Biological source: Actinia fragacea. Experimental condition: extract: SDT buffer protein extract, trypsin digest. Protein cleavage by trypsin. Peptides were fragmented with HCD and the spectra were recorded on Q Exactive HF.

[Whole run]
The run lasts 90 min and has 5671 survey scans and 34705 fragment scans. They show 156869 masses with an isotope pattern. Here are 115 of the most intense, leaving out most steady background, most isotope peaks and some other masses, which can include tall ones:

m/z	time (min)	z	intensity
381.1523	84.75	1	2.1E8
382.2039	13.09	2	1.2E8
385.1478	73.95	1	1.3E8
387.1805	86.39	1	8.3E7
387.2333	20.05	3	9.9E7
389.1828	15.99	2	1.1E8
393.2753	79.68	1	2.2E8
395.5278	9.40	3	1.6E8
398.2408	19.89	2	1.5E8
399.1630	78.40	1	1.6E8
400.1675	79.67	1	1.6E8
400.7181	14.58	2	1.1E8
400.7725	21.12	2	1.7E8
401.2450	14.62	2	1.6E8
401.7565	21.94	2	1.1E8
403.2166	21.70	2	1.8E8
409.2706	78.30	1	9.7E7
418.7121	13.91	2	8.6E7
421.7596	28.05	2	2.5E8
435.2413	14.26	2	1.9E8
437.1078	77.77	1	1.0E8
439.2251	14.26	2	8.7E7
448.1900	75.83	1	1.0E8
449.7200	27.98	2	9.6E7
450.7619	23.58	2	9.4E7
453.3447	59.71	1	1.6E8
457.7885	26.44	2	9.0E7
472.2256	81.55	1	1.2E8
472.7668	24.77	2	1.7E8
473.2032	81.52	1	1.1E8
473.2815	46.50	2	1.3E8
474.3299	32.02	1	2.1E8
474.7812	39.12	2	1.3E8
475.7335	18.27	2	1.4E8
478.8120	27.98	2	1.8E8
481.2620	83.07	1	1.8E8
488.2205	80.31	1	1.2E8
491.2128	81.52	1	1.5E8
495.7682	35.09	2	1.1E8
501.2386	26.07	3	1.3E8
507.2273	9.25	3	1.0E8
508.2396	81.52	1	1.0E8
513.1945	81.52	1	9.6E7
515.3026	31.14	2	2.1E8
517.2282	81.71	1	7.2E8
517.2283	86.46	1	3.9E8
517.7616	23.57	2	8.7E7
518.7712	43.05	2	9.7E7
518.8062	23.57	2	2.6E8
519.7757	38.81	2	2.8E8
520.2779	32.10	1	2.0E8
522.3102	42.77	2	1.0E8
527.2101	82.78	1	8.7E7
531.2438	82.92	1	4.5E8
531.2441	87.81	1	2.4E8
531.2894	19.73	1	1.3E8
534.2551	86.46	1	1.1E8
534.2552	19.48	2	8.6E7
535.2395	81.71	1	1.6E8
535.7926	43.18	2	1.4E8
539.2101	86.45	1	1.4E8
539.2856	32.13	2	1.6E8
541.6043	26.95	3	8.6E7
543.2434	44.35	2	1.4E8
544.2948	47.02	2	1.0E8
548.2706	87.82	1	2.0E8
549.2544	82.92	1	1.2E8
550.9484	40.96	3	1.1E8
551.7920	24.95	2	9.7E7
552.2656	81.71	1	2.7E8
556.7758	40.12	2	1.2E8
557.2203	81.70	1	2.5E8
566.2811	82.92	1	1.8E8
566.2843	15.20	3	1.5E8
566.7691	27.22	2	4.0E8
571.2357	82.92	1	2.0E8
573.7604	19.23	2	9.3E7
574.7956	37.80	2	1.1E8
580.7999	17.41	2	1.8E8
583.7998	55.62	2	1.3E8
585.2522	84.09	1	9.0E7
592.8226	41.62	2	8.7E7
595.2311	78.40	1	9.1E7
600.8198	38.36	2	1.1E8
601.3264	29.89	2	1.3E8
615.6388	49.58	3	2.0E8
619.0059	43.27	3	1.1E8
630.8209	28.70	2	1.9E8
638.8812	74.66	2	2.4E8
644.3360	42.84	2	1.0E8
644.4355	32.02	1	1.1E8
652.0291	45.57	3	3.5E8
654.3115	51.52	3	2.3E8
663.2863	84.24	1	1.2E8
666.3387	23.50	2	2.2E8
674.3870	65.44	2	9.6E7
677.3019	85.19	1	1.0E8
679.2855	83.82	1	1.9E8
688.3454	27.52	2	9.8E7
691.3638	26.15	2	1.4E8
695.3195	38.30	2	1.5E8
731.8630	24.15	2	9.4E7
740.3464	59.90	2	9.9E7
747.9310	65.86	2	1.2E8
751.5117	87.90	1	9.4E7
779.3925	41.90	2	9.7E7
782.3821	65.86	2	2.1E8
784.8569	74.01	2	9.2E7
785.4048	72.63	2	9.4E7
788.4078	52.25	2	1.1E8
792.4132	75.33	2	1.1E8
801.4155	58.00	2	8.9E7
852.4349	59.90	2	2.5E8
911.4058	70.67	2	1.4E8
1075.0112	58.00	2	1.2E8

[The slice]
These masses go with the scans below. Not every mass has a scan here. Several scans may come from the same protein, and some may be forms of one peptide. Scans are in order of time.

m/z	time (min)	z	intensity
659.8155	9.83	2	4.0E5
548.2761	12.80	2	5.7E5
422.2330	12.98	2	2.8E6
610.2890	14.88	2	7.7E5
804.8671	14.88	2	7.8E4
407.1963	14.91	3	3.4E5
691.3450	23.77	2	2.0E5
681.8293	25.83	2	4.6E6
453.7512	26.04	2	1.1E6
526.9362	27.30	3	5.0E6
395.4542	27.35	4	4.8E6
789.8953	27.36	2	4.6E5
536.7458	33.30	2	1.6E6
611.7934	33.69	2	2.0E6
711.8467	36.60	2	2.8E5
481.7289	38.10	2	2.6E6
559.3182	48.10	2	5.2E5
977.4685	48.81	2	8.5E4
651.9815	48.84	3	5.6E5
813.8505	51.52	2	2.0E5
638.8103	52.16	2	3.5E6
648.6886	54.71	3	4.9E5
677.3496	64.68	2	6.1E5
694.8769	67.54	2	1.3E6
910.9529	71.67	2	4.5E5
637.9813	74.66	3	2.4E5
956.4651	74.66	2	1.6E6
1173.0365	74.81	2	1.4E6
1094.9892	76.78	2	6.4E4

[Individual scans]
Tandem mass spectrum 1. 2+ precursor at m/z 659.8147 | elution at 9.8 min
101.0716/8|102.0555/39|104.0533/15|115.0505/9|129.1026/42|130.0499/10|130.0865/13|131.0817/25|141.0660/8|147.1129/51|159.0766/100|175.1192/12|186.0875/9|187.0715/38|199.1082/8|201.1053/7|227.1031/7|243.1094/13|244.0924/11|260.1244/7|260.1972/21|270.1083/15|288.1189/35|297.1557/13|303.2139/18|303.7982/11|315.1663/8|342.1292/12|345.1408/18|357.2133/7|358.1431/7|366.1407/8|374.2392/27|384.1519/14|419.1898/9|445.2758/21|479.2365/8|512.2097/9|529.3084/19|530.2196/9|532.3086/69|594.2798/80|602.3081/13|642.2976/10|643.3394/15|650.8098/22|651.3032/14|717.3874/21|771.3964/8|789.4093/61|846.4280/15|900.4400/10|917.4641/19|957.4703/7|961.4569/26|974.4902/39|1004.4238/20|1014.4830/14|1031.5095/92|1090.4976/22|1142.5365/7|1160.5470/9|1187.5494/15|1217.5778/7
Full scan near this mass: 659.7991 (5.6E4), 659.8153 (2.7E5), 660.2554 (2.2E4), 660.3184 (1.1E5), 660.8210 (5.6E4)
Potential peptides: {"TGEGGQEQSANIK": "99%"}
Protein: Uncharacterized protein LOC116287325 (LOC116287325, A0A6P8H330, Actinia tenebrosa)
Explained peaks: 101.0716: Q immonium, 102.0555: E immonium, 115.0505: GG internal, 129.1026: y1-H2O+, 130.0865: y1-NH3+, 131.0817: a2+, 141.0660: b2-H2O+, 147.1129: y1+, 159.0766: b2+, 186.0875: GQ internal, 187.0715: GE internal, 243.1094: GGQ internal, 244.0924: GEG internal, 260.1244: a3+, 260.1972: y2+, 270.1083: b3-H2O+, 288.1189: b3+, 345.1408: b4+, 357.2133: y3-NH3+, 374.2392: y3+, 384.1519: b5-H2O+, 445.2758: y4+, 479.2365: y9-NH3++, 512.2097: b6-H2O+, 530.2196: b6+, 532.3086: y5+, 643.3394: y6-NH3+, 650.8098: prec-H2O++, 651.3032: prec-NH3++, 771.3964: y7-H2O+, 789.4093: y7+, 900.4400: y8-NH3+, 917.4641: y8+, 957.4703: y9-NH3+, 974.4902: y9+, 1014.4830: y10-NH3+, 1031.5095: y10+, 1142.5365: y11-H2O+, 1160.5470: y11+, 1217.5778: y12+

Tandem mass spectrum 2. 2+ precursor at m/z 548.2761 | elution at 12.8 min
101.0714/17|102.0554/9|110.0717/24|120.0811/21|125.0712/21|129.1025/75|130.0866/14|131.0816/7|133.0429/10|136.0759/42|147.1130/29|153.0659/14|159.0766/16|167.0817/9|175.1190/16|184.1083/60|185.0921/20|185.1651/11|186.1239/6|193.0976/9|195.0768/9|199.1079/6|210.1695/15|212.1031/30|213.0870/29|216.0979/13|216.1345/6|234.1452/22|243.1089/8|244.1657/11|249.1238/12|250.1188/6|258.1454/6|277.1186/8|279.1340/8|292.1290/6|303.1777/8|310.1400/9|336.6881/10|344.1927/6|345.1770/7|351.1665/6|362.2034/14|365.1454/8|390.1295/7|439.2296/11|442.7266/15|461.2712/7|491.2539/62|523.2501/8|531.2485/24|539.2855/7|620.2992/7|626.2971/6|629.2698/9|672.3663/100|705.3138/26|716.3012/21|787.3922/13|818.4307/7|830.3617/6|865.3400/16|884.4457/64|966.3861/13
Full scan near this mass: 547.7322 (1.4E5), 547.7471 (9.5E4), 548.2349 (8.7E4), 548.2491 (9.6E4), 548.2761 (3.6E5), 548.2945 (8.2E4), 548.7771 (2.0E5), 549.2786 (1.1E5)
Potential peptides: {"NPPDPNVQSK": "99%"}
Protein: PDZ and LIM domain protein 5-like isoform X2 (LOC116308055, A0A6P8J3P7, Actinia tenebrosa)
Explained peaks: 101.0714: Q immonium, 129.1025: y1-H2O+, 130.0866: y1-NH3+, 147.1130: y1+, 184.1083: a2+, 185.0921: PD-CO internal, 195.0768: b2-NH3+, 212.1031: b2+, 213.0870: PD internal, 216.0979: QS internal, 216.1345: y2-H2O+, 234.1452: y2+, 292.1290: b3-NH3+, 310.1400: PPD internal, 336.6881: y6++, 344.1927: y3-H2O+, 345.1770: y3-NH3+, 362.2034: y3+, 439.2296: PNVQ internal, 442.7266: y8++, 461.2712: y4+, 491.2539: y9++, 523.2501: PDPNV internal, 620.2992: PPDPNV internal, 672.3663: y6+, 787.3922: y7+, 884.4457: y8+

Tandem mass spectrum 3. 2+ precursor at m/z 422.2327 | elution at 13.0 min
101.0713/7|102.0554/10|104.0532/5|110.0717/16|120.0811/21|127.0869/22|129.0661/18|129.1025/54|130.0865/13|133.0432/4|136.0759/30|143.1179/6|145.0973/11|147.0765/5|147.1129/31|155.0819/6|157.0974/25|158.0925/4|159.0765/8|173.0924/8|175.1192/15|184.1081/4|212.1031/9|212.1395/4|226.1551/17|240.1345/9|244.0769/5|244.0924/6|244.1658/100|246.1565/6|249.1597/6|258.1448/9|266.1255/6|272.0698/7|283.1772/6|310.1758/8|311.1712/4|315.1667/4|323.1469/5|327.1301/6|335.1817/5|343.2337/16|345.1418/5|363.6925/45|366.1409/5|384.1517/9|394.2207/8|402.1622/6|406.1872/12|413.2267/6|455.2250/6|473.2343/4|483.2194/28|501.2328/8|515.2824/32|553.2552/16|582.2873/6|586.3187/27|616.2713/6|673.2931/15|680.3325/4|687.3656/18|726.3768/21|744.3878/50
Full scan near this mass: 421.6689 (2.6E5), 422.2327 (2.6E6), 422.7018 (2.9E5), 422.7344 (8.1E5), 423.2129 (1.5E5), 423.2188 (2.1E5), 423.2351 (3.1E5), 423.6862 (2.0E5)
Potential peptides: {"VGTAGDVPK": "99%"}
Protein: Syntaxin-7 (LOC116294718, A0A6P8HSN2, Actinia tenebrosa)
Explained peaks: 101.0713: AG-CO internal, 129.0661: AG internal, 129.1025: a2+, 130.0865: y1-NH3+, 145.0973: TA-CO internal, 147.1129: y1+, 155.0819: TA-H2O internal, 157.0974: b2+, 159.0765: GT internal, 173.0924: TA internal, 226.1551: y2-H2O+, 240.1345: b3-H2O+, 244.0924: AGD internal, 244.1658: y2+, 258.1448: b3+, 311.1712: b4-H2O+, 335.1817: y7-H2O++, 343.2337: y3+, 345.1418: TAGD internal, 363.6925: y8-H2O++, 413.2267: prec-H2O++, 473.2343: a6+, 483.2194: b6-H2O+, 501.2328: b6+, 515.2824: y5+, 582.2873: b7-H2O+, 586.3187: y6+, 687.3656: y7+, 726.3768: y8-H2O+, 744.3878: y8+

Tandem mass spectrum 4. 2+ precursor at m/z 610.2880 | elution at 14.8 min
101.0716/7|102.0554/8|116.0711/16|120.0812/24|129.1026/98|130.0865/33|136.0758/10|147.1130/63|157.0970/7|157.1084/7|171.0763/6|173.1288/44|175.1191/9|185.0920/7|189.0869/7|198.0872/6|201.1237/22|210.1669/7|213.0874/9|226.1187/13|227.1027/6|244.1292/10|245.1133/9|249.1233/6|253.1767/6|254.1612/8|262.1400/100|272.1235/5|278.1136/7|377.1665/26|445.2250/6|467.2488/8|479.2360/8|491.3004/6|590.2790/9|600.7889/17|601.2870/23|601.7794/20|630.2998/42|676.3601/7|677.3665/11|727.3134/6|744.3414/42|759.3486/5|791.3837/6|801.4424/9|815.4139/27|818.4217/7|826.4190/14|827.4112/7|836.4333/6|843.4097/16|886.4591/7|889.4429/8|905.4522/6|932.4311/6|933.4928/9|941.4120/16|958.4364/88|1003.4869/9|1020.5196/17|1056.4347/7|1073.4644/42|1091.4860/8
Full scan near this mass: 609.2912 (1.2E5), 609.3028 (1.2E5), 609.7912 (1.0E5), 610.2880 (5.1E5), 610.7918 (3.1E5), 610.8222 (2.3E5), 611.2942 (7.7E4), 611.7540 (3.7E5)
Potential peptides: {"RPNFDNVDDK": "99%"}
Protein: Uncharacterized protein LOC116287325 (LOC116287325, A0A6P8H330, Actinia tenebrosa)
Explained peaks: 120.0812: F immonium, 129.1026: y1-H2O+, 130.0865: y1-NH3+, 147.1130: y1+, 244.1292: y2-H2O+, 245.1133: y2-NH3+, 254.1612: b2+, 262.1400: y2+, 377.1665: y3+, 590.2790: y5+, 601.2870: prec-H2O++, 601.7794: prec-NH3++, 630.2998: b5+, 727.3134: b6-NH3+, 744.3414: b6+, 815.4139: a7+, 843.4097: b7+, 941.4120: b8-NH3+, 958.4364: b8+, 1056.4347: b9-NH3+, 1073.4644: b9+

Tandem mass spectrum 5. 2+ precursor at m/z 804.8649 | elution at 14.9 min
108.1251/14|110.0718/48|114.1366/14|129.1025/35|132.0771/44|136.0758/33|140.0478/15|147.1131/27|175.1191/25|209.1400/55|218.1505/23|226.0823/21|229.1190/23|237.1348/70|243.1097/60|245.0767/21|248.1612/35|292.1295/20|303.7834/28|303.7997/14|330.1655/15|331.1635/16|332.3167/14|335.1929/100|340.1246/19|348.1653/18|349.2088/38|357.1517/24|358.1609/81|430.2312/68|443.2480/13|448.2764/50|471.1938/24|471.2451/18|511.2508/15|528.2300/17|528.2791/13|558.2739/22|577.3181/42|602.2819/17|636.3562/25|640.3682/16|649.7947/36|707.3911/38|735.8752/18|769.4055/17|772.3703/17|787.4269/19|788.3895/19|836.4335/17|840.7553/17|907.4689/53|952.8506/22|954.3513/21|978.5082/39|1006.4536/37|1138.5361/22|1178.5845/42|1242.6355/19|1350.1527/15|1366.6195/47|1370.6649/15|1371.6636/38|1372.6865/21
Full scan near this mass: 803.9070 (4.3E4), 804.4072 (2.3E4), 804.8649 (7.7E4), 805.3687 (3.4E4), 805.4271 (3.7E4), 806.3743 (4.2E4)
Potential peptides: {"NQNNC[+57.0215]AAEASTVTTK": "99%"}
Protein: Uncharacterized protein LOC116287325 (LOC116287325, A0A6P8H330, Actinia tenebrosa)
Explained peaks: 129.1025: y1-H2O+, 147.1131: y1+, 226.0823: b2-NH3+, 243.1097: b2+, 248.1612: y2+, 340.1246: b3-NH3+, 349.2088: y3+, 357.1517: b3+, 448.2764: y4+, 471.1938: b4+, 636.3562: y6+, 707.3911: y7+, 836.4335: y8+, 907.4689: y9+, 978.5082: y10+, 1138.5361: y11+, 1366.6195: y13+

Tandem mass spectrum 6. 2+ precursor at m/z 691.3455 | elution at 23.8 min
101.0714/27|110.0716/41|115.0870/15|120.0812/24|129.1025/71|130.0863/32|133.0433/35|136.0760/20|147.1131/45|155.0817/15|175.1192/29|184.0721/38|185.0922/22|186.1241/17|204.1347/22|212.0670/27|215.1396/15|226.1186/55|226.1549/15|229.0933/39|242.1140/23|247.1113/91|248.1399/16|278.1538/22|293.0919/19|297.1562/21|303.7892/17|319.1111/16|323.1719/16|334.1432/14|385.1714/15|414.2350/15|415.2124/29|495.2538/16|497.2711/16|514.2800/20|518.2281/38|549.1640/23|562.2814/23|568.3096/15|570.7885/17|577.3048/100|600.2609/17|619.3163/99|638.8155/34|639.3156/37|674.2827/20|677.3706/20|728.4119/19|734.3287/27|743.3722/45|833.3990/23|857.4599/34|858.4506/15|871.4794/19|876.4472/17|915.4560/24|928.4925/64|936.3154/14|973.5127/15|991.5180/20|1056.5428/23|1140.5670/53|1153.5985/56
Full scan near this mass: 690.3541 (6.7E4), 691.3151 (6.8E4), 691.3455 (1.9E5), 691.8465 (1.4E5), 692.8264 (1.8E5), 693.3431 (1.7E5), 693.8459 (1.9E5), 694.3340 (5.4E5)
Potential peptides: {"SGPPQTAPKPSSPM": "99%"}
Protein: PDZ and LIM domain protein 5-like isoform X2 (LOC116308055, A0A6P8J3P7, Actinia tenebrosa)
Explained peaks: 101.0714: Q immonium, 242.1140: b3+, 247.1113: y2+, 323.1719: PPQ internal, 334.1432: y3+, 495.2538: PPQTA internal, 497.2711: PKPSS internal, 518.2281: y5+, 562.2814: y11-NH3++, 570.7885: y11++, 619.3163: y12++, 638.8155: y13-H2O++, 639.3156: b7+, 743.3722: y7+, 915.4560: y9+, 1140.5670: y11+

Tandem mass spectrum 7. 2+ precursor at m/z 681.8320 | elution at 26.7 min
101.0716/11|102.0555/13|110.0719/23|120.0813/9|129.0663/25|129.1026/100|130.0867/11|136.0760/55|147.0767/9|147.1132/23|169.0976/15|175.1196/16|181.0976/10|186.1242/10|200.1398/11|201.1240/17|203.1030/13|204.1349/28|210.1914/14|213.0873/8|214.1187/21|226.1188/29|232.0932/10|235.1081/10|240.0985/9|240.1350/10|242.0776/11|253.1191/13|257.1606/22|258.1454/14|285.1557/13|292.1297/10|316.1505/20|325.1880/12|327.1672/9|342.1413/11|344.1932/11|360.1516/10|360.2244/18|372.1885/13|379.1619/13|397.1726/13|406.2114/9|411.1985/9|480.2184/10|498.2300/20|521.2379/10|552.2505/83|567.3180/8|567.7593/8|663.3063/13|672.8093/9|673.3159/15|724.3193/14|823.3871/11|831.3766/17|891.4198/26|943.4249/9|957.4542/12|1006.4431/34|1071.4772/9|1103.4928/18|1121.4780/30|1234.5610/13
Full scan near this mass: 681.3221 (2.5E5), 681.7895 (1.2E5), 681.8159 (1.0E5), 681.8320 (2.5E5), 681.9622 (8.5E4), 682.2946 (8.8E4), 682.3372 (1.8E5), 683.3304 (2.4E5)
Potential peptides: {"KIDDELQDMQK": "99%"}
Protein: Uncharacterized protein LOC116287325 (LOC116287325, A0A6P8H330, Actinia tenebrosa)
Explained peaks: 101.0716: Q immonium, 102.0555: E immonium, 129.1026: y1-H2O+, 130.0867: y1-NH3+, 147.1132: y1+, 257.1606: y2-H2O+, 258.1454: y2-NH3+, 316.1505: y5-H2O++, 406.2114: y3+, 521.2379: y4+, 673.3159: prec-NH3++, 891.4198: y7+, 957.4542: b8+, 1006.4431: y8+, 1071.4772: b9-NH3+, 1121.4780: y9+, 1234.5610: y10+

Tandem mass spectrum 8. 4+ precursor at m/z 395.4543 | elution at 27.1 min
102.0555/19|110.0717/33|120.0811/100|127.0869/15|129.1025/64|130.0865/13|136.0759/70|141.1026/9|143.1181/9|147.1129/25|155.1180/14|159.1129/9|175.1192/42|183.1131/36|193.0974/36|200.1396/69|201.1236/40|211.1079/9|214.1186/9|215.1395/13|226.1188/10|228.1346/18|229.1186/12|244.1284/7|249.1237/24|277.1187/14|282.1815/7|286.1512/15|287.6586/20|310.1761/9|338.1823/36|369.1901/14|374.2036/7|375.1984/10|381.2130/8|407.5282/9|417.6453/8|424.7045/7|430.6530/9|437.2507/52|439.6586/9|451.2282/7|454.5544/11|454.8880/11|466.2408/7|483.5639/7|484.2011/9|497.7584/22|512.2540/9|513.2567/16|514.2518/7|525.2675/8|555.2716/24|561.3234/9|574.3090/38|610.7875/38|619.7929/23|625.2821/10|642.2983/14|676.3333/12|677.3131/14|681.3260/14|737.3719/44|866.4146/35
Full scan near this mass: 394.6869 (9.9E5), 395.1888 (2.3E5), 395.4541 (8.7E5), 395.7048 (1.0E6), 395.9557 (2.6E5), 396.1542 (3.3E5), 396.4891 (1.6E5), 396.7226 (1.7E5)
Potential peptides: {"INLEDKEYHVYR": "99%"}
Protein: 10 kDa heat shock protein, mitochondrial (LOC116296732, A0A6P8I6K1, Actinia tenebrosa)
Explained peaks: 102.0555: E immonium, 110.0717: H immonium, 136.0759: Y immonium, 175.1192: y1+, 200.1396: a2+, 211.1079: b2-NH3+, 228.1346: b2+, 244.1284: DK internal, 287.6586: y4++, 338.1823: y2+, 369.1901: y5++, 424.7045: y6-H2O++, 437.2507: y3+, 451.2282: y10+++, 497.7584: y7++, 555.2716: y8++, 574.3090: y4+, 610.7875: y9-H2O++, 619.7929: y9++, 676.3333: y10++, 737.3719: y5+, 866.4146: y6+

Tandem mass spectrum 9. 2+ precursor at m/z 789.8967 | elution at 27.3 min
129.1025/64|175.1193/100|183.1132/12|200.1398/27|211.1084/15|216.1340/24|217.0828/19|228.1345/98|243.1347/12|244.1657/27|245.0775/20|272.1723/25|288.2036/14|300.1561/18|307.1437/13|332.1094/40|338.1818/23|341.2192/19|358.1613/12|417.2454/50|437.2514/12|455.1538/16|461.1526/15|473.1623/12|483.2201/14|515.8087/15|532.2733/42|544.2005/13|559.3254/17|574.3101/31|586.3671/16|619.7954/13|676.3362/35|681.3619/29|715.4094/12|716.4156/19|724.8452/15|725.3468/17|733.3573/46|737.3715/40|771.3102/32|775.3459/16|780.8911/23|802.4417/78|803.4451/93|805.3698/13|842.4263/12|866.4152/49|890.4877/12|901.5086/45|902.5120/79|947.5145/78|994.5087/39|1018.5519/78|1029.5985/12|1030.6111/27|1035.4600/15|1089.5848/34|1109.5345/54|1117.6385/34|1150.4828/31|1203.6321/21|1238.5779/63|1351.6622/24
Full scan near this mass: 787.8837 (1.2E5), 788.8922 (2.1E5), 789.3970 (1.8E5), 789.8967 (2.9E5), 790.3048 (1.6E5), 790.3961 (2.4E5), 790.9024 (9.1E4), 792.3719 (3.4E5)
Same neutral mass as scan 8, at another charge and at about the same time. Shared peaks include that scan's y1+, y2+, y3+, y4+, y5+, y6+, y9++ and y10++.
Potential peptides: {"INLEDKEYHVYR": "90%"}
Protein: 10 kDa heat shock protein, mitochondrial (LOC116296732, A0A6P8I6K1, Actinia tenebrosa)
Explained peaks: 175.1193: y1+, 200.1398: a2+, 211.1084: b2-NH3+, 228.1345: b2+, 338.1818: y2+, 341.2192: b3+, 358.1613: LED internal, 437.2514: y3+, 574.3101: y4+, 619.7954: y9++, 676.3362: y10++, 724.8452: y11-NH3++, 725.3468: y11-NH3++ iso1, 733.3573: y11++, 737.3715: y5+, 780.8911: prec-H2O++, 842.4263: b7+, 866.4152: y6+, 994.5087: y7+, 1109.5345: y8+, 1238.5779: y9+, 1351.6622: y10+

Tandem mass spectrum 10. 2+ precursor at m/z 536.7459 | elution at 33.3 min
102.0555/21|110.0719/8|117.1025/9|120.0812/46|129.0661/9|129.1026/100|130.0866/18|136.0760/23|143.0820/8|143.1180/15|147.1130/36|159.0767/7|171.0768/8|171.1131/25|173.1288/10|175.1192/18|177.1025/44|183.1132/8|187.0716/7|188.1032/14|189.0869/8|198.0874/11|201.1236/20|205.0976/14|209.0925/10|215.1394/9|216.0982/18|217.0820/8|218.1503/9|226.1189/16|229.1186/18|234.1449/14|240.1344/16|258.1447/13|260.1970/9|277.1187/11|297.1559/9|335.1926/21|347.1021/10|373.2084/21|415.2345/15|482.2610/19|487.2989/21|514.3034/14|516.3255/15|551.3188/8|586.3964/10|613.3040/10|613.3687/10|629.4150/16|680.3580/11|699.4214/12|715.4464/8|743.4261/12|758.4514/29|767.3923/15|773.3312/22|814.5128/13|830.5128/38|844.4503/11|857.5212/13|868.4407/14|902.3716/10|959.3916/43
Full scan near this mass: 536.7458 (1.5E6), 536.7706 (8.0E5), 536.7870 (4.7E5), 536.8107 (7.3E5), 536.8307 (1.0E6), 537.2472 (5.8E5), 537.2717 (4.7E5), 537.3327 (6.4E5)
Potential peptides: {"LGEC[+57.0215]MFTSK": "99%"}
Protein: Uncharacterized protein LOC116287325 (LOC116287325, A0A6P8H330, Actinia tenebrosa)
Explained peaks: 102.0555: E immonium, 120.0812: F immonium, 129.1026: y1-H2O+, 130.0866: y1-NH3+, 143.1180: a2+, 147.1130: y1+, 171.1131: b2+, 234.1449: y2+, 335.1926: y3+, 347.1021: GEC[+57.0215] internal, 482.2610: y4+, 613.3040: y5+, 773.3312: y6+, 902.3716: y7+, 959.3916: y8+

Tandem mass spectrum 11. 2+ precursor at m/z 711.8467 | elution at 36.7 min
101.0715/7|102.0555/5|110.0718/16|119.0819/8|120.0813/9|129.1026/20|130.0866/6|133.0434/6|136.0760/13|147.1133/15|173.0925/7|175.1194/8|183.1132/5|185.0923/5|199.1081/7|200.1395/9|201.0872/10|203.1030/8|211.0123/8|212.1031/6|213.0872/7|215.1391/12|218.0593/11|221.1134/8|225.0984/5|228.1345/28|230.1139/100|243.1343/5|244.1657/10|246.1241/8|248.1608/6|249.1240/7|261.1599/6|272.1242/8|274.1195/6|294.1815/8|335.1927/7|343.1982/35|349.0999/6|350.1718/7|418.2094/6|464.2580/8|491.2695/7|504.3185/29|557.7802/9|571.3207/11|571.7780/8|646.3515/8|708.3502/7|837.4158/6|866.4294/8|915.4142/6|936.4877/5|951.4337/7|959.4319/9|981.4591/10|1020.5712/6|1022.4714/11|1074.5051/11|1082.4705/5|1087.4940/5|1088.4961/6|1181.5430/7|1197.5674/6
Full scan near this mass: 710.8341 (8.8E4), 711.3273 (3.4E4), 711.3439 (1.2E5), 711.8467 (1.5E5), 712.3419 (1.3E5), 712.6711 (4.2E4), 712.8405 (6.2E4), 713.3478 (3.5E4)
Potential peptides: {"SWEDRWVQSTK isolated at M+1": "80%"}
Explained peaks: 101.0715: Q immonium, 102.0555: E immonium, 129.1026: y1-H2O+, 130.0866: y1-NH3+, 147.1133: y1+, 246.1241: a2+, 248.1608: y2+, 274.1195: b2+, 335.1927: y3+, 959.4319: b7+, 1087.4940: b8+, 1088.4961: b8+ iso1

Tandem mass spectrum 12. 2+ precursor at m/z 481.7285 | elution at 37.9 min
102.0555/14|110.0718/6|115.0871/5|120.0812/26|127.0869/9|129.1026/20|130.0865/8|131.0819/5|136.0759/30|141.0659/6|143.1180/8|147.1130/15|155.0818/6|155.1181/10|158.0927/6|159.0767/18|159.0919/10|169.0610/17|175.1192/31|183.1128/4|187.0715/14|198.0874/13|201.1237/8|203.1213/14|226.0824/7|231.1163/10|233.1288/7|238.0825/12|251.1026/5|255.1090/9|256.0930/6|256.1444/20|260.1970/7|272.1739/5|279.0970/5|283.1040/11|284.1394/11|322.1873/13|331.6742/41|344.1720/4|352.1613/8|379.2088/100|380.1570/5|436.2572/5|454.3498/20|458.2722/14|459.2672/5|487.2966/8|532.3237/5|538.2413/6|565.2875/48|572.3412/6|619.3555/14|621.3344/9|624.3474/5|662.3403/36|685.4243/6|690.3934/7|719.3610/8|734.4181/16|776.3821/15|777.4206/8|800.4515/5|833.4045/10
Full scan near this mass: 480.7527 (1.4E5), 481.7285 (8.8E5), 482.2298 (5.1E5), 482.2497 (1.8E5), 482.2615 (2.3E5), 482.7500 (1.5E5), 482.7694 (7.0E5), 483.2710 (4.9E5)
Potential peptides: {"EGGGPWGFR": "99%"}
Protein: PDZ and LIM domain protein 5-like isoform X2 (LOC116308055, A0A6P8J3P7, Actinia tenebrosa)
Explained peaks: 102.0555: a1+, 120.0812: F immonium, 127.0869: GP-CO internal, 155.0818: GP internal, 158.0927: y1-NH3+, 159.0767: a2+, 159.0919: W immonium, 169.0610: b2-H2O+, 175.1192: y1+, 187.0715: b2+, 226.0824: b3-H2O+, 256.1444: PW-CO internal, 283.1040: b4-H2O+, 284.1394: PW internal, 322.1873: y2+, 331.6742: y5++, 379.2088: y3+, 380.1570: b5-H2O+, 565.2875: y4+, 662.3403: y5+, 719.3610: y6+, 776.3821: y7+, 833.4045: y8+

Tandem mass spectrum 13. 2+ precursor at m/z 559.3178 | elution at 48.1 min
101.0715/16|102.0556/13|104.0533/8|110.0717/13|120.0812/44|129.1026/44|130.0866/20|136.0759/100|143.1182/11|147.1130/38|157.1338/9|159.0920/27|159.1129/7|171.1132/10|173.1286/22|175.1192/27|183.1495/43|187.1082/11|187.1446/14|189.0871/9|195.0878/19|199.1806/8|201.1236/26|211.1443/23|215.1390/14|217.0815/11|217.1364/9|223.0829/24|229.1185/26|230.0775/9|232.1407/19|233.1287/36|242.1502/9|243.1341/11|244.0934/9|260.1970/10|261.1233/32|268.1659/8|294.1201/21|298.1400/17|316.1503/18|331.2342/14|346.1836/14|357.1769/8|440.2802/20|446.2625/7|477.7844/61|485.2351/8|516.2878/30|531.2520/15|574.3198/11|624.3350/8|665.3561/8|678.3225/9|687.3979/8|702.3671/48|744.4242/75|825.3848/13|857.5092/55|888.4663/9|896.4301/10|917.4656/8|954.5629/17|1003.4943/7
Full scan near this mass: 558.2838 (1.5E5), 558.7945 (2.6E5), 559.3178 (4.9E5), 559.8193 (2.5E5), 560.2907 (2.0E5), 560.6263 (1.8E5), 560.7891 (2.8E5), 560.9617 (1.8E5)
Potential peptides: {"YPLGLQDAIK": "99%"}
Protein: Uncharacterized protein LOC116287325 (LOC116287325, A0A6P8H330, Actinia tenebrosa)
Explained peaks: 101.0715: Q immonium, 129.1026: y1-H2O+, 130.0866: y1-NH3+, 136.0759: Y immonium, 147.1130: y1+, 233.1287: a2+, 260.1970: y2+, 261.1233: b2+, 268.1659: PLG internal, 331.2342: y3+, 357.1769: LQD internal, 446.2625: y4+, 477.7844: y9++, 574.3198: y5+, 624.3350: PLGLQD internal, 687.3979: y6+, 744.4242: y7+, 857.5092: y8+, 954.5629: y9+

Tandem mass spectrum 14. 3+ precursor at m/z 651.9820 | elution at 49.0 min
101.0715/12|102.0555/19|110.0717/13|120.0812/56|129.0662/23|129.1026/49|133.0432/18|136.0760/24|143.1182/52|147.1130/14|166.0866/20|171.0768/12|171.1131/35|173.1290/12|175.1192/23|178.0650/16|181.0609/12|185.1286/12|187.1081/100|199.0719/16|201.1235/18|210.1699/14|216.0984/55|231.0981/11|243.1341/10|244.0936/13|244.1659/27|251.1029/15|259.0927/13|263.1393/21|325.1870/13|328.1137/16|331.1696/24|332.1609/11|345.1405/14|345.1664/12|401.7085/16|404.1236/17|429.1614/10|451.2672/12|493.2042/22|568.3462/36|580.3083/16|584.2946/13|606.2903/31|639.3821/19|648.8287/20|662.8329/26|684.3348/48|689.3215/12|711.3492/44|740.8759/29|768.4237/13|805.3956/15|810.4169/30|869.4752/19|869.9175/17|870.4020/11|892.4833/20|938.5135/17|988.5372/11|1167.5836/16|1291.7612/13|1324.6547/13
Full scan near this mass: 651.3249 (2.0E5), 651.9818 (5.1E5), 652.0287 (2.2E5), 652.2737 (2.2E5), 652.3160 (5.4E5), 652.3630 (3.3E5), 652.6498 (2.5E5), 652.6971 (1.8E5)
Potential peptides: {"TNEELAENDKVMEYLR": "99%"}
Protein: Uncharacterized protein LOC116287325 (LOC116287325, A0A6P8H330, Actinia tenebrosa)
Explained peaks: 102.0555: E immonium, 136.0760: Y immonium, 175.1192: y1+, 199.0719: b2-NH3+, 216.0984: b2+, 328.1137: b3-NH3+, 345.1405: b3+, 451.2672: y3+, 580.3083: y4+, 584.2946: y9++, 684.3348: y11++, 711.3492: y5+, 740.8759: y12++, 805.3956: y13++, 810.4169: y6+, 869.9175: y14++, 938.5135: y7+, 1167.5836: y9+

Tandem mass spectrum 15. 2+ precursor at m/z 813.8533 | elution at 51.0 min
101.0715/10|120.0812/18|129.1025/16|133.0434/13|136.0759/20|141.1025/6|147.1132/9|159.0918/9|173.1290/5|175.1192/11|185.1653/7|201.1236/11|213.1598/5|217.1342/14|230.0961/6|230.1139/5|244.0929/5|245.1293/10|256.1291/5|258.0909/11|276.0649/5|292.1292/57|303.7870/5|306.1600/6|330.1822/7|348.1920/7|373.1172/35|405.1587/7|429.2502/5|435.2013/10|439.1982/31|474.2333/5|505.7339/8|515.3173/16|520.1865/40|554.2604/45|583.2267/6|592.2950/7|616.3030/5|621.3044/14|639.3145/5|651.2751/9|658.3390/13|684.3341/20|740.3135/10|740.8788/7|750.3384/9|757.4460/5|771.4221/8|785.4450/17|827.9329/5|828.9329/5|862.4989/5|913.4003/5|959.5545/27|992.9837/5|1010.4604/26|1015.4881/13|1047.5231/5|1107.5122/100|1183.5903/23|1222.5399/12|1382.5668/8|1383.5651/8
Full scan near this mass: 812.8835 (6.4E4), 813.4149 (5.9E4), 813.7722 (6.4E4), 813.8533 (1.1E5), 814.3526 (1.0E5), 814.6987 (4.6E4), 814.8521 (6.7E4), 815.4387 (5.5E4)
Potential peptides: {"FPC[+57.0215]DPPYVTDEMR": "99%"}
Protein: Uncharacterized protein LOC116287325 (LOC116287325, A0A6P8H330, Actinia tenebrosa)
Explained peaks: 120.0812: F immonium, 133.0434: C(cam) immonium, 136.0759: Y immonium, 173.1290: VT-CO internal, 175.1192: y1+, 201.1236: VT internal, 217.1342: a2+, 230.0961: PC[+57.0215]-CO internal, 245.1293: b2+, 258.0909: PC[+57.0215] internal, 276.0649: C[+57.0215]D internal, 306.1600: y2+, 373.1172: PC[+57.0215]D internal, 405.1587: b3+, 435.2013: y3+, 505.7339: y8++, 520.1865: b4+, 554.2604: y9++, 651.2751: y5+, 740.3135: y12++, 750.3384: y6+, 913.4003: y7+, 1010.4604: y8+, 1107.5122: y9+, 1222.5399: y10+, 1382.5668: y11+, 1383.5651: y11+ iso1

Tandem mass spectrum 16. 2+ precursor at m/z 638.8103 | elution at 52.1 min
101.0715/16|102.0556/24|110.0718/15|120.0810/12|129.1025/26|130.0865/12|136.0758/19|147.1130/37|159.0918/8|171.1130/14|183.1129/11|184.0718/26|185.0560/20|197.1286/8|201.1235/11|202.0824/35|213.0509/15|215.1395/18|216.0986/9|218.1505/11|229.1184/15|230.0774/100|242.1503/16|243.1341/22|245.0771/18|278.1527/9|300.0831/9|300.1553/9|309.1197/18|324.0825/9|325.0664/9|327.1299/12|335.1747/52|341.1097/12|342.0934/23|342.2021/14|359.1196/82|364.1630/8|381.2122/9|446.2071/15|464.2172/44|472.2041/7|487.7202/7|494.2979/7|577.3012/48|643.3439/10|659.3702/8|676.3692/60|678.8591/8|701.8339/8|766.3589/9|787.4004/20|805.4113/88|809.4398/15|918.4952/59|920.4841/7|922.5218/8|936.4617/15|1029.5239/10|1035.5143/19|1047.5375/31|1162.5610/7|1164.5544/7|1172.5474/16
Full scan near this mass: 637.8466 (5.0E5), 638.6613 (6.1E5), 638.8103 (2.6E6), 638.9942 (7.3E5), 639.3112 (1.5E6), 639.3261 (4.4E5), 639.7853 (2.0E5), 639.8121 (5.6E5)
Potential peptides: unknown

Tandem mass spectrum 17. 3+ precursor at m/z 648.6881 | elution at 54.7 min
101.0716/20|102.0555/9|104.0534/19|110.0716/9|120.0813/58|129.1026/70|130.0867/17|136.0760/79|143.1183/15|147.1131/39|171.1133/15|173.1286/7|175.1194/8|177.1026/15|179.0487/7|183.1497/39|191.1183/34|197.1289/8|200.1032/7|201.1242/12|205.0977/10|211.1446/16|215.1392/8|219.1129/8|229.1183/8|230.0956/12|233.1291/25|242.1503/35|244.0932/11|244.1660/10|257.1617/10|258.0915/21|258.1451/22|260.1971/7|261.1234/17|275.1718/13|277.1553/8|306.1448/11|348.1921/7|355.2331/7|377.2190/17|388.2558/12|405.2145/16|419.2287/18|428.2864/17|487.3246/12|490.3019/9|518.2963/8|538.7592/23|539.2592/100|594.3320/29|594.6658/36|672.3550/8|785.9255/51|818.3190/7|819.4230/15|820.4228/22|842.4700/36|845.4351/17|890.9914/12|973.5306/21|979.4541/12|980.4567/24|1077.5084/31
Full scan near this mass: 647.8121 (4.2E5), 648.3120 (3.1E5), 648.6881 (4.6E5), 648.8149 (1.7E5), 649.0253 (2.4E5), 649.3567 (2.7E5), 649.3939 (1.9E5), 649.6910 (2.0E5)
Against scan 13, the neutral mass is about 826.42 Da heavier. Recurring here: scan 13's b2+ and y1+. Shifted by that mass, divided by the ion's charge: scan 13's y9++ to 890.9914 (y16++ here).
Potential peptides: {"YPLGLQDAIKNEDVLQK": "99%"}
Protein: Uncharacterized protein LOC116287325 (LOC116287325, A0A6P8H330, Actinia tenebrosa)
Explained peaks: 101.0716: Q immonium, 102.0555: E immonium, 129.1026: y1-H2O+, 130.0867: y1-NH3+, 136.0760: Y immonium, 147.1131: y1+, 233.1291: a2+, 244.1660: y4++, 257.1617: y2-H2O+, 258.1451: y2-NH3+, 261.1234: b2+, 275.1718: y2+, 388.2558: y3+, 487.3246: y4+, 594.3320: y16+++, 594.6658: y16+++ iso1, 785.9255: y14++, 842.4700: y15++, 845.4351: y7+, 890.9914: y16++, 973.5306: y8+

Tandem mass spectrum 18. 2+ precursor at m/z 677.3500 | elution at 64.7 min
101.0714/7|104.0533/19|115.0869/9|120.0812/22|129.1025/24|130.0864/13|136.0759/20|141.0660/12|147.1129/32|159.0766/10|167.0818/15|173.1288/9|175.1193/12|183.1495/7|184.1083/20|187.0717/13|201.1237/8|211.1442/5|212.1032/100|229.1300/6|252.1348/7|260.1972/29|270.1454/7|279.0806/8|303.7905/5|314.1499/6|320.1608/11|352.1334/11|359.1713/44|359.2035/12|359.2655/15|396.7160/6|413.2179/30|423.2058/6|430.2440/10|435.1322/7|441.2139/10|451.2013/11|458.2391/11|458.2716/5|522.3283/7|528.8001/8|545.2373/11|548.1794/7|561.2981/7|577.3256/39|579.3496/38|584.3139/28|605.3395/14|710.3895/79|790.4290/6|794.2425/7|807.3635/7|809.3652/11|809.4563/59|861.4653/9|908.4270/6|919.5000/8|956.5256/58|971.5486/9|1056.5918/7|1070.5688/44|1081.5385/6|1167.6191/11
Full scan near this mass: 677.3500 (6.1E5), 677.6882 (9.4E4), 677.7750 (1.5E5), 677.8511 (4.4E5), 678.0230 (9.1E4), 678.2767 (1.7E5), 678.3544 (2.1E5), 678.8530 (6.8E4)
Potential peptides: {"ADPNFVMGYVLK": "99%"}
Protein: Tetratricopeptide repeat protein 38 (LOC116298811, A0A6P8I7E4, Actinia tenebrosa)
Explained peaks: 104.0533: M immonium, 120.0812: F immonium, 129.1025: y1-H2O+, 130.0864: y1-NH3+, 136.0759: Y immonium, 147.1129: y1+, 159.0766: a2+, 184.1083: PN-CO internal, 187.0717: b2+, 212.1032: PN internal, 260.1972: y2+, 320.1608: GYV internal, 352.1334: MGY internal, 359.1713: PNF internal, 359.2655: y3+, 396.7160: y7-NH3++, 451.2013: VMGY internal, 458.2391: PNFV internal, 522.3283: y4+, 545.2373: b5+, 579.3496: y5+, 584.3139: y10++, 710.3895: y6+, 809.4563: y7+, 956.5256: y8+, 1070.5688: y9+, 1167.6191: y10+

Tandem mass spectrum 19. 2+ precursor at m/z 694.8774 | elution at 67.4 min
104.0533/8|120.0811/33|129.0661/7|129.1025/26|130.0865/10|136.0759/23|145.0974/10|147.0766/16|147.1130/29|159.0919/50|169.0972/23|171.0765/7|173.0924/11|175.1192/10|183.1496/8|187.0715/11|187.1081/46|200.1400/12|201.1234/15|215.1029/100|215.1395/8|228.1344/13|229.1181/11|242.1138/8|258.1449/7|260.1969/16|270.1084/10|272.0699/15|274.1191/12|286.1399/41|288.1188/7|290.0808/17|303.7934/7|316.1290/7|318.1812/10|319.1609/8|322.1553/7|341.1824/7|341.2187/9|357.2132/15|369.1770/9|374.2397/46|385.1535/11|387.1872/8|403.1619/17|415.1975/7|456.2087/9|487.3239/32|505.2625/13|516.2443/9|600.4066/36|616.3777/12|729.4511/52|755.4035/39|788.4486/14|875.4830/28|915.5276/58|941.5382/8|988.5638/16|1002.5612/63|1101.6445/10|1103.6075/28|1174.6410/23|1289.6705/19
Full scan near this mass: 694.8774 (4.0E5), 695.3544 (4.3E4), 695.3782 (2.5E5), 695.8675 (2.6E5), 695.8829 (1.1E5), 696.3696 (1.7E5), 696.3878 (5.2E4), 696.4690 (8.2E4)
Potential peptides: {"VDATSWELLNLK": "99%"}
Protein: Uncharacterized protein LOC116287325 (LOC116287325, A0A6P8H330, Actinia tenebrosa)
Explained peaks: 129.1025: y1-H2O+, 130.0865: y1-NH3+, 145.0974: AT-CO internal, 147.1130: y1+, 159.0919: W immonium, 173.0924: AT internal, 187.0715: DA internal, 187.1081: a2+, 200.1400: LN-CO internal, 215.1029: b2+, 228.1344: LN internal, 258.1449: a3+, 260.1969: y2+, 270.1084: DAT-H2O internal, 274.1191: SW internal, 286.1399: b3+, 288.1188: DAT internal, 316.1290: WE internal, 341.2187: LLN internal, 357.2132: y3-NH3+, 369.1770: b4-H2O+, 374.2397: y3+, 385.1535: SWE-H2O internal, 387.1872: b4+, 403.1619: SWE internal, 456.2087: b5-H2O+, 487.3239: y4+, 516.2443: SWEL internal, 600.4066: y5+, 729.4511: y6+, 915.5276: y7+, 1002.5612: y8+, 1103.6075: y9+, 1174.6410: y10+, 1289.6705: y11+

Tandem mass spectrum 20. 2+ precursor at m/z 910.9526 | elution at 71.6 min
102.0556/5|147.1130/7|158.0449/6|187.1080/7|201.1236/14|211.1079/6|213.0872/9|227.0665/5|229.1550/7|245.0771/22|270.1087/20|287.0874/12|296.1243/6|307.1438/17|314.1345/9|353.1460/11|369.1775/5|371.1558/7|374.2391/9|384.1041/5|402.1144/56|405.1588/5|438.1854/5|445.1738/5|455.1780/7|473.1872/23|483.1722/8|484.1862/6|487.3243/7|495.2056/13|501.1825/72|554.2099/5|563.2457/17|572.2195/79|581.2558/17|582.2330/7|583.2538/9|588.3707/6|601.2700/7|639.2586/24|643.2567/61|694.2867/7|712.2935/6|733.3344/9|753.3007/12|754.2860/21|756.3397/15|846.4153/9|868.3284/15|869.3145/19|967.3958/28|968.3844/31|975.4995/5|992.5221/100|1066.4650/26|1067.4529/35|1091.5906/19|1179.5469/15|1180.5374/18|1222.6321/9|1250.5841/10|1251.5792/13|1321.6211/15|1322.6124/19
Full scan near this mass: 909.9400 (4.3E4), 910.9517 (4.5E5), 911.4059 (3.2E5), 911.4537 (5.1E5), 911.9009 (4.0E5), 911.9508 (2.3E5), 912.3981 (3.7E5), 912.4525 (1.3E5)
Potential peptides: {"EVGPDTMVPC[+57.0215]FTLNIK": "99%"}
Protein: Uncharacterized protein LOC116287325 (LOC116287325, A0A6P8H330, Actinia tenebrosa)
Explained peaks: 102.0556: a1+, 147.1130: y1+, 201.1236: a2+, 211.1079: b2-H2O+, 270.1087: GPD internal, 296.1243: PDT-H2O internal, 314.1345: PDT internal, 369.1775: VGPD internal, 371.1558: GPDT internal, 374.2391: y3+, 405.1588: PC[+57.0215]F internal, 445.1738: PDTM internal, 487.3243: y4+, 581.2558: b6-H2O+, 588.3707: y5+, 712.2935: b7-H2O+, 733.3344: PC[+57.0215]FTLN internal, 975.4995: y8-NH3+, 992.5221: y8+, 1091.5906: y9+, 1222.6321: y10+

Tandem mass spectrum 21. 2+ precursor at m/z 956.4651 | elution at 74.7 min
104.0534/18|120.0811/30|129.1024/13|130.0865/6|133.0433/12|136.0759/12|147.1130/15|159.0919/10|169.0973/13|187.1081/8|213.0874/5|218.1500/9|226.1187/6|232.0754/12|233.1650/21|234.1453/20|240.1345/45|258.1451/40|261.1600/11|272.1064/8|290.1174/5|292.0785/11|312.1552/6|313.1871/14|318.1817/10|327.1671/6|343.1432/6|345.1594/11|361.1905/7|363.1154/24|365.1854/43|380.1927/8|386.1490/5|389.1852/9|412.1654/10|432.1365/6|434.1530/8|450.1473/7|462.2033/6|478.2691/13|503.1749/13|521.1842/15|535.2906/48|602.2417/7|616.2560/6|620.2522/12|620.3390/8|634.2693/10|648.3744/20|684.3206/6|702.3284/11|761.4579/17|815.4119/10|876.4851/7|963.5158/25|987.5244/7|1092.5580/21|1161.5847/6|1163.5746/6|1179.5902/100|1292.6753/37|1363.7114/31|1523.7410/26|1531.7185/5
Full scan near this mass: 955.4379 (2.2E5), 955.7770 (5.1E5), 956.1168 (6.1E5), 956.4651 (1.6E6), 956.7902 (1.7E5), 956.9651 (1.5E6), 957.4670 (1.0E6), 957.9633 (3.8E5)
Potential peptides: {"VSAMC[+57.0215]AISESDLLGIMSK": "99%"}
Protein: Uncharacterized protein LOC116287325 (LOC116287325, A0A6P8H330, Actinia tenebrosa)
Explained peaks: 104.0534: M immonium, 129.1024: y1-H2O+, 130.0865: y1-NH3+, 133.0433: C(cam) immonium, 147.1130: y1+, 169.0973: b2-H2O+, 187.1081: b2+, 232.0754: C[+57.0215]A internal, 234.1453: y2+, 240.1345: b3-H2O+, 258.1451: b3+, 272.1064: SAM-H2O internal, 290.1174: SAM internal, 292.0785: MC[+57.0215] internal, 345.1594: C[+57.0215]AI internal, 361.1905: a4+, 363.1154: AMC[+57.0215] internal, 365.1854: y3+, 389.1852: b4+, 434.1530: AMC[+57.0215]A internal, 450.1473: SAMC[+57.0215] internal, 478.2691: y4+, 535.2906: y5+, 602.2417: b6-H2O+, 620.2522: b6+, 648.3744: y6+, 761.4579: y7+, 876.4851: y8+, 963.5158: y9+, 1092.5580: y10+, 1161.5847: y11-H2O+, 1179.5902: y11+, 1292.6753: y12+, 1363.7114: y13+, 1523.7410: y14+

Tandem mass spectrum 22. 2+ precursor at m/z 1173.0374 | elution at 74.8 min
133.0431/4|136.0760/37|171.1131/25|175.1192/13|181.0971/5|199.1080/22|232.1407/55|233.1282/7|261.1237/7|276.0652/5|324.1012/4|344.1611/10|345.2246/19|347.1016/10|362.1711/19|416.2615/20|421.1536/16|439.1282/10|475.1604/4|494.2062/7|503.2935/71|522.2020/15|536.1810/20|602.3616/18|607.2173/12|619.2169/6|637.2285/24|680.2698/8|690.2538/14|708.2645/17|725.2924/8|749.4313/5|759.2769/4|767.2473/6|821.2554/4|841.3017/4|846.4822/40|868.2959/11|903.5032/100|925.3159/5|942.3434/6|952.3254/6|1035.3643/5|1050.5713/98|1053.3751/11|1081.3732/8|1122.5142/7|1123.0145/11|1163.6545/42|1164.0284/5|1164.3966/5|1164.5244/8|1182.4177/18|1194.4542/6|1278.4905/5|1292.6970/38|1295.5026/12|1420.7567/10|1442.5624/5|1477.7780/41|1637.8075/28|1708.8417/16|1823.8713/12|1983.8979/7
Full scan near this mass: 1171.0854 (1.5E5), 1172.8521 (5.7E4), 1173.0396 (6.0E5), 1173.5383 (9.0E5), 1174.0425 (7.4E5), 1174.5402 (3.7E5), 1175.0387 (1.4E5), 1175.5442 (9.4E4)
Potential peptides: {"TPYC[+57.0215]DAC[+57.0215]GQEIFGPFVSAIGR": "99%"}
Protein: PDZ and LIM domain protein 5-like isoform X2 (LOC116308055, A0A6P8J3P7, Actinia tenebrosa)
Explained peaks: 133.0431: C(cam) immonium, 136.0760: Y immonium, 171.1131: a2+, 175.1192: y1+, 181.0971: b2-H2O+, 199.1080: b2+, 232.1407: y2+, 233.1282: PY-CO internal, 261.1237: PY internal, 276.0652: C[+57.0215]D internal, 324.1012: YC[+57.0215] internal, 344.1611: b3-H2O+, 345.2246: y3+, 347.1016: C[+57.0215]DA internal, 362.1711: b3+, 416.2615: y4+, 421.1536: PYC[+57.0215] internal, 439.1282: YC[+57.0215]D internal, 475.1604: C[+57.0215]GQE internal, 494.2062: a4+, 503.2935: y5+, 522.2020: b4+, 536.1810: PYC[+57.0215]D internal, 602.3616: y6+, 607.2173: PYC[+57.0215]DA internal, 619.2169: b5-H2O+, 637.2285: b5+, 680.2698: a6+, 690.2538: b6-H2O+, 708.2645: b6+, 749.4313: y7+, 767.2473: PYC[+57.0215]DAC[+57.0215] internal, 846.4822: y8+, 868.2959: b7+, 903.5032: y9+, 925.3159: b8+, 1035.3643: b9-H2O+, 1050.5713: y10+, 1053.3751: b9+, 1122.5142: y20++, 1123.0145: y20++ iso1, 1163.6545: y11+, 1164.0284: prec-H2O++, 1164.3966: b10-H2O+, 1164.5244: prec-NH3++, 1182.4177: b10+, 1292.6970: y12+, 1295.5026: b11+, 1420.7567: y13+, 1442.5624: b12+, 1477.7780: y14+, 1637.8075: y15+, 1708.8417: y16+, 1823.8713: y17+, 1983.8979: y18+

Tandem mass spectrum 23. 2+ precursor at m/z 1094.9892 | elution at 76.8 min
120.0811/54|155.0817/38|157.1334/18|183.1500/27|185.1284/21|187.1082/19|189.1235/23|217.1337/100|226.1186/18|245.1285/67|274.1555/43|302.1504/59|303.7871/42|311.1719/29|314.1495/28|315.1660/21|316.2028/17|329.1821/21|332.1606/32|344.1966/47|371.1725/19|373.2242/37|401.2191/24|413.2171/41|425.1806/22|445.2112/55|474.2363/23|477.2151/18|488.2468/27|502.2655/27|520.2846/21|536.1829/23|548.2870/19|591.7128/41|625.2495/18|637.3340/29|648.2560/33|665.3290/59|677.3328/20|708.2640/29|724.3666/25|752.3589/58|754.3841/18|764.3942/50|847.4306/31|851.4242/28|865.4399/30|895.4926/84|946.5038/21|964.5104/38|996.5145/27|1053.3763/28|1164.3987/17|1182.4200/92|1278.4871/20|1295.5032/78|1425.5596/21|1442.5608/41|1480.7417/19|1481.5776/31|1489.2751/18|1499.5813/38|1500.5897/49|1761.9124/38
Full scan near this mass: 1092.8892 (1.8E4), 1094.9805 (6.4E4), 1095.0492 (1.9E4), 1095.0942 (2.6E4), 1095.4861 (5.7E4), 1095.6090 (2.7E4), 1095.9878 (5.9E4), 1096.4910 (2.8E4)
Against scan 22, the neutral mass is about 156.10 Da lighter. Recurring here: scan 22's b6+, b9+, b10+, b11+ and b12+. Shifted by that mass: scan 22's y3+ to 189.1235 (y2+ here).
Potential peptides: {"TPYC[+57.0215]DAC[+57.0215]GQEIFGPFVSAIG": "90%"}
Protein: PDZ and LIM domain protein 5-like isoform X2 (LOC116308055, A0A6P8J3P7, Actinia tenebrosa)
Explained peaks: 120.0811: F immonium, 189.1235: y2+, 302.1504: FGP internal, 329.1821: y4-H2O+, 344.1966: PFV internal, 401.2191: GPFV internal, 502.2655: PFVSA internal, 536.1829: PYC[+57.0215]D internal, 708.2640: b6+, 1053.3763: b9+, 1164.3987: b10-H2O+, 1182.4200: b10+, 1278.4871: b11-NH3+, 1295.5032: b11+, 1442.5608: b12+, 1481.5776: b13-H2O+, 1499.5813: b13+, 1500.5897: b13+ iso1

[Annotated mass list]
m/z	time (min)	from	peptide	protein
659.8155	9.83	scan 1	TGEGGQEQSANIK	Uncharacterized protein LOC116287325 (A0A6P8H330)
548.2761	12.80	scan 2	NPPDPNVQSK	PDZ and LIM domain protein 5-like isoform X2 (A0A6P8J3P7)
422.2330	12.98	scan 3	VGTAGDVPK	Syntaxin-7 (A0A6P8HSN2)
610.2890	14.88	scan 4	RPNFDNVDDK	Uncharacterized protein LOC116287325 (A0A6P8H330)
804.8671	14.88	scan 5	NQNNC[+57.0215]AAEASTVTTK	Uncharacterized protein LOC116287325 (A0A6P8H330)
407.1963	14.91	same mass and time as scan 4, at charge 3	RPNFDNVDDK	Uncharacterized protein LOC116287325 (A0A6P8H330)
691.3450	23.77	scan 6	SGPPQTAPKPSSPM	PDZ and LIM domain protein 5-like isoform X2 (A0A6P8J3P7)
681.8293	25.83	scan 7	KIDDELQDMQK	Uncharacterized protein LOC116287325 (A0A6P8H330)
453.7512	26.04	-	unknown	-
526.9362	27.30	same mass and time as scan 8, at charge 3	INLEDKEYHVYR	10 kDa heat shock protein, mitochondrial (A0A6P8I6K1)
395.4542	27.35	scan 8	INLEDKEYHVYR	10 kDa heat shock protein, mitochondrial (A0A6P8I6K1)
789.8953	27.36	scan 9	INLEDKEYHVYR	10 kDa heat shock protein, mitochondrial (A0A6P8I6K1)
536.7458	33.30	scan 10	LGEC[+57.0215]MFTSK	Uncharacterized protein LOC116287325 (A0A6P8H330)
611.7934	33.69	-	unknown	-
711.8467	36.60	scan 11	SWEDRWVQSTK isolated at M+1 (uncertain)	-
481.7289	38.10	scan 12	EGGGPWGFR	PDZ and LIM domain protein 5-like isoform X2 (A0A6P8J3P7)
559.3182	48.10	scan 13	YPLGLQDAIK	Uncharacterized protein LOC116287325 (A0A6P8H330)
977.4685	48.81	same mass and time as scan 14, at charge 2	TNEELAENDKVMEYLR	Uncharacterized protein LOC116287325 (A0A6P8H330)
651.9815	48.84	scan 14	TNEELAENDKVMEYLR	Uncharacterized protein LOC116287325 (A0A6P8H330)
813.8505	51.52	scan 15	FPC[+57.0215]DPPYVTDEMR	Uncharacterized protein LOC116287325 (A0A6P8H330)
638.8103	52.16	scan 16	unknown	-
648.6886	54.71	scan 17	YPLGLQDAIKNEDVLQK	Uncharacterized protein LOC116287325 (A0A6P8H330)
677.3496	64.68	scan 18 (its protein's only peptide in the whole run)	ADPNFVMGYVLK	Tetratricopeptide repeat protein 38 (A0A6P8I7E4) (rests on one peptide)
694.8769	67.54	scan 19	VDATSWELLNLK	Uncharacterized protein LOC116287325 (A0A6P8H330)
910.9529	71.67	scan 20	EVGPDTMVPC[+57.0215]FTLNIK	Uncharacterized protein LOC116287325 (A0A6P8H330)
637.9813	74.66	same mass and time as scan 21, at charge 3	VSAMC[+57.0215]AISESDLLGIMSK	Uncharacterized protein LOC116287325 (A0A6P8H330)
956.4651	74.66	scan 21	VSAMC[+57.0215]AISESDLLGIMSK	Uncharacterized protein LOC116287325 (A0A6P8H330)
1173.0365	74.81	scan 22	TPYC[+57.0215]DAC[+57.0215]GQEIFGPFVSAIGR	PDZ and LIM domain protein 5-like isoform X2 (A0A6P8J3P7)
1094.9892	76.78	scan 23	TPYC[+57.0215]DAC[+57.0215]GQEIFGPFVSAIG	PDZ and LIM domain protein 5-like isoform X2 (A0A6P8J3P7)

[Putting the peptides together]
- Scans 1, 4, 5, 7, 10, 13, 14, 15, 17, 19, 20 and 21: 12 peptides of Uncharacterized protein LOC116287325 (LOC116287325, A0A6P8H330, Actinia tenebrosa). These scans cover residues 20-29, 70-82, 93-103, 139-153, 198-214, 232-243, 254-271, 517-525, 570-601 and 869-881 of its 896 residues.
- Scans 2, 6, 12, 22 and 23: 5 peptides of PDZ and LIM domain protein 5-like isoform X2 (LOC116308055, A0A6P8J3P7, Actinia tenebrosa). These scans cover residues 13-21, 146-159, 228-237 and 410-430 of its 586 residues.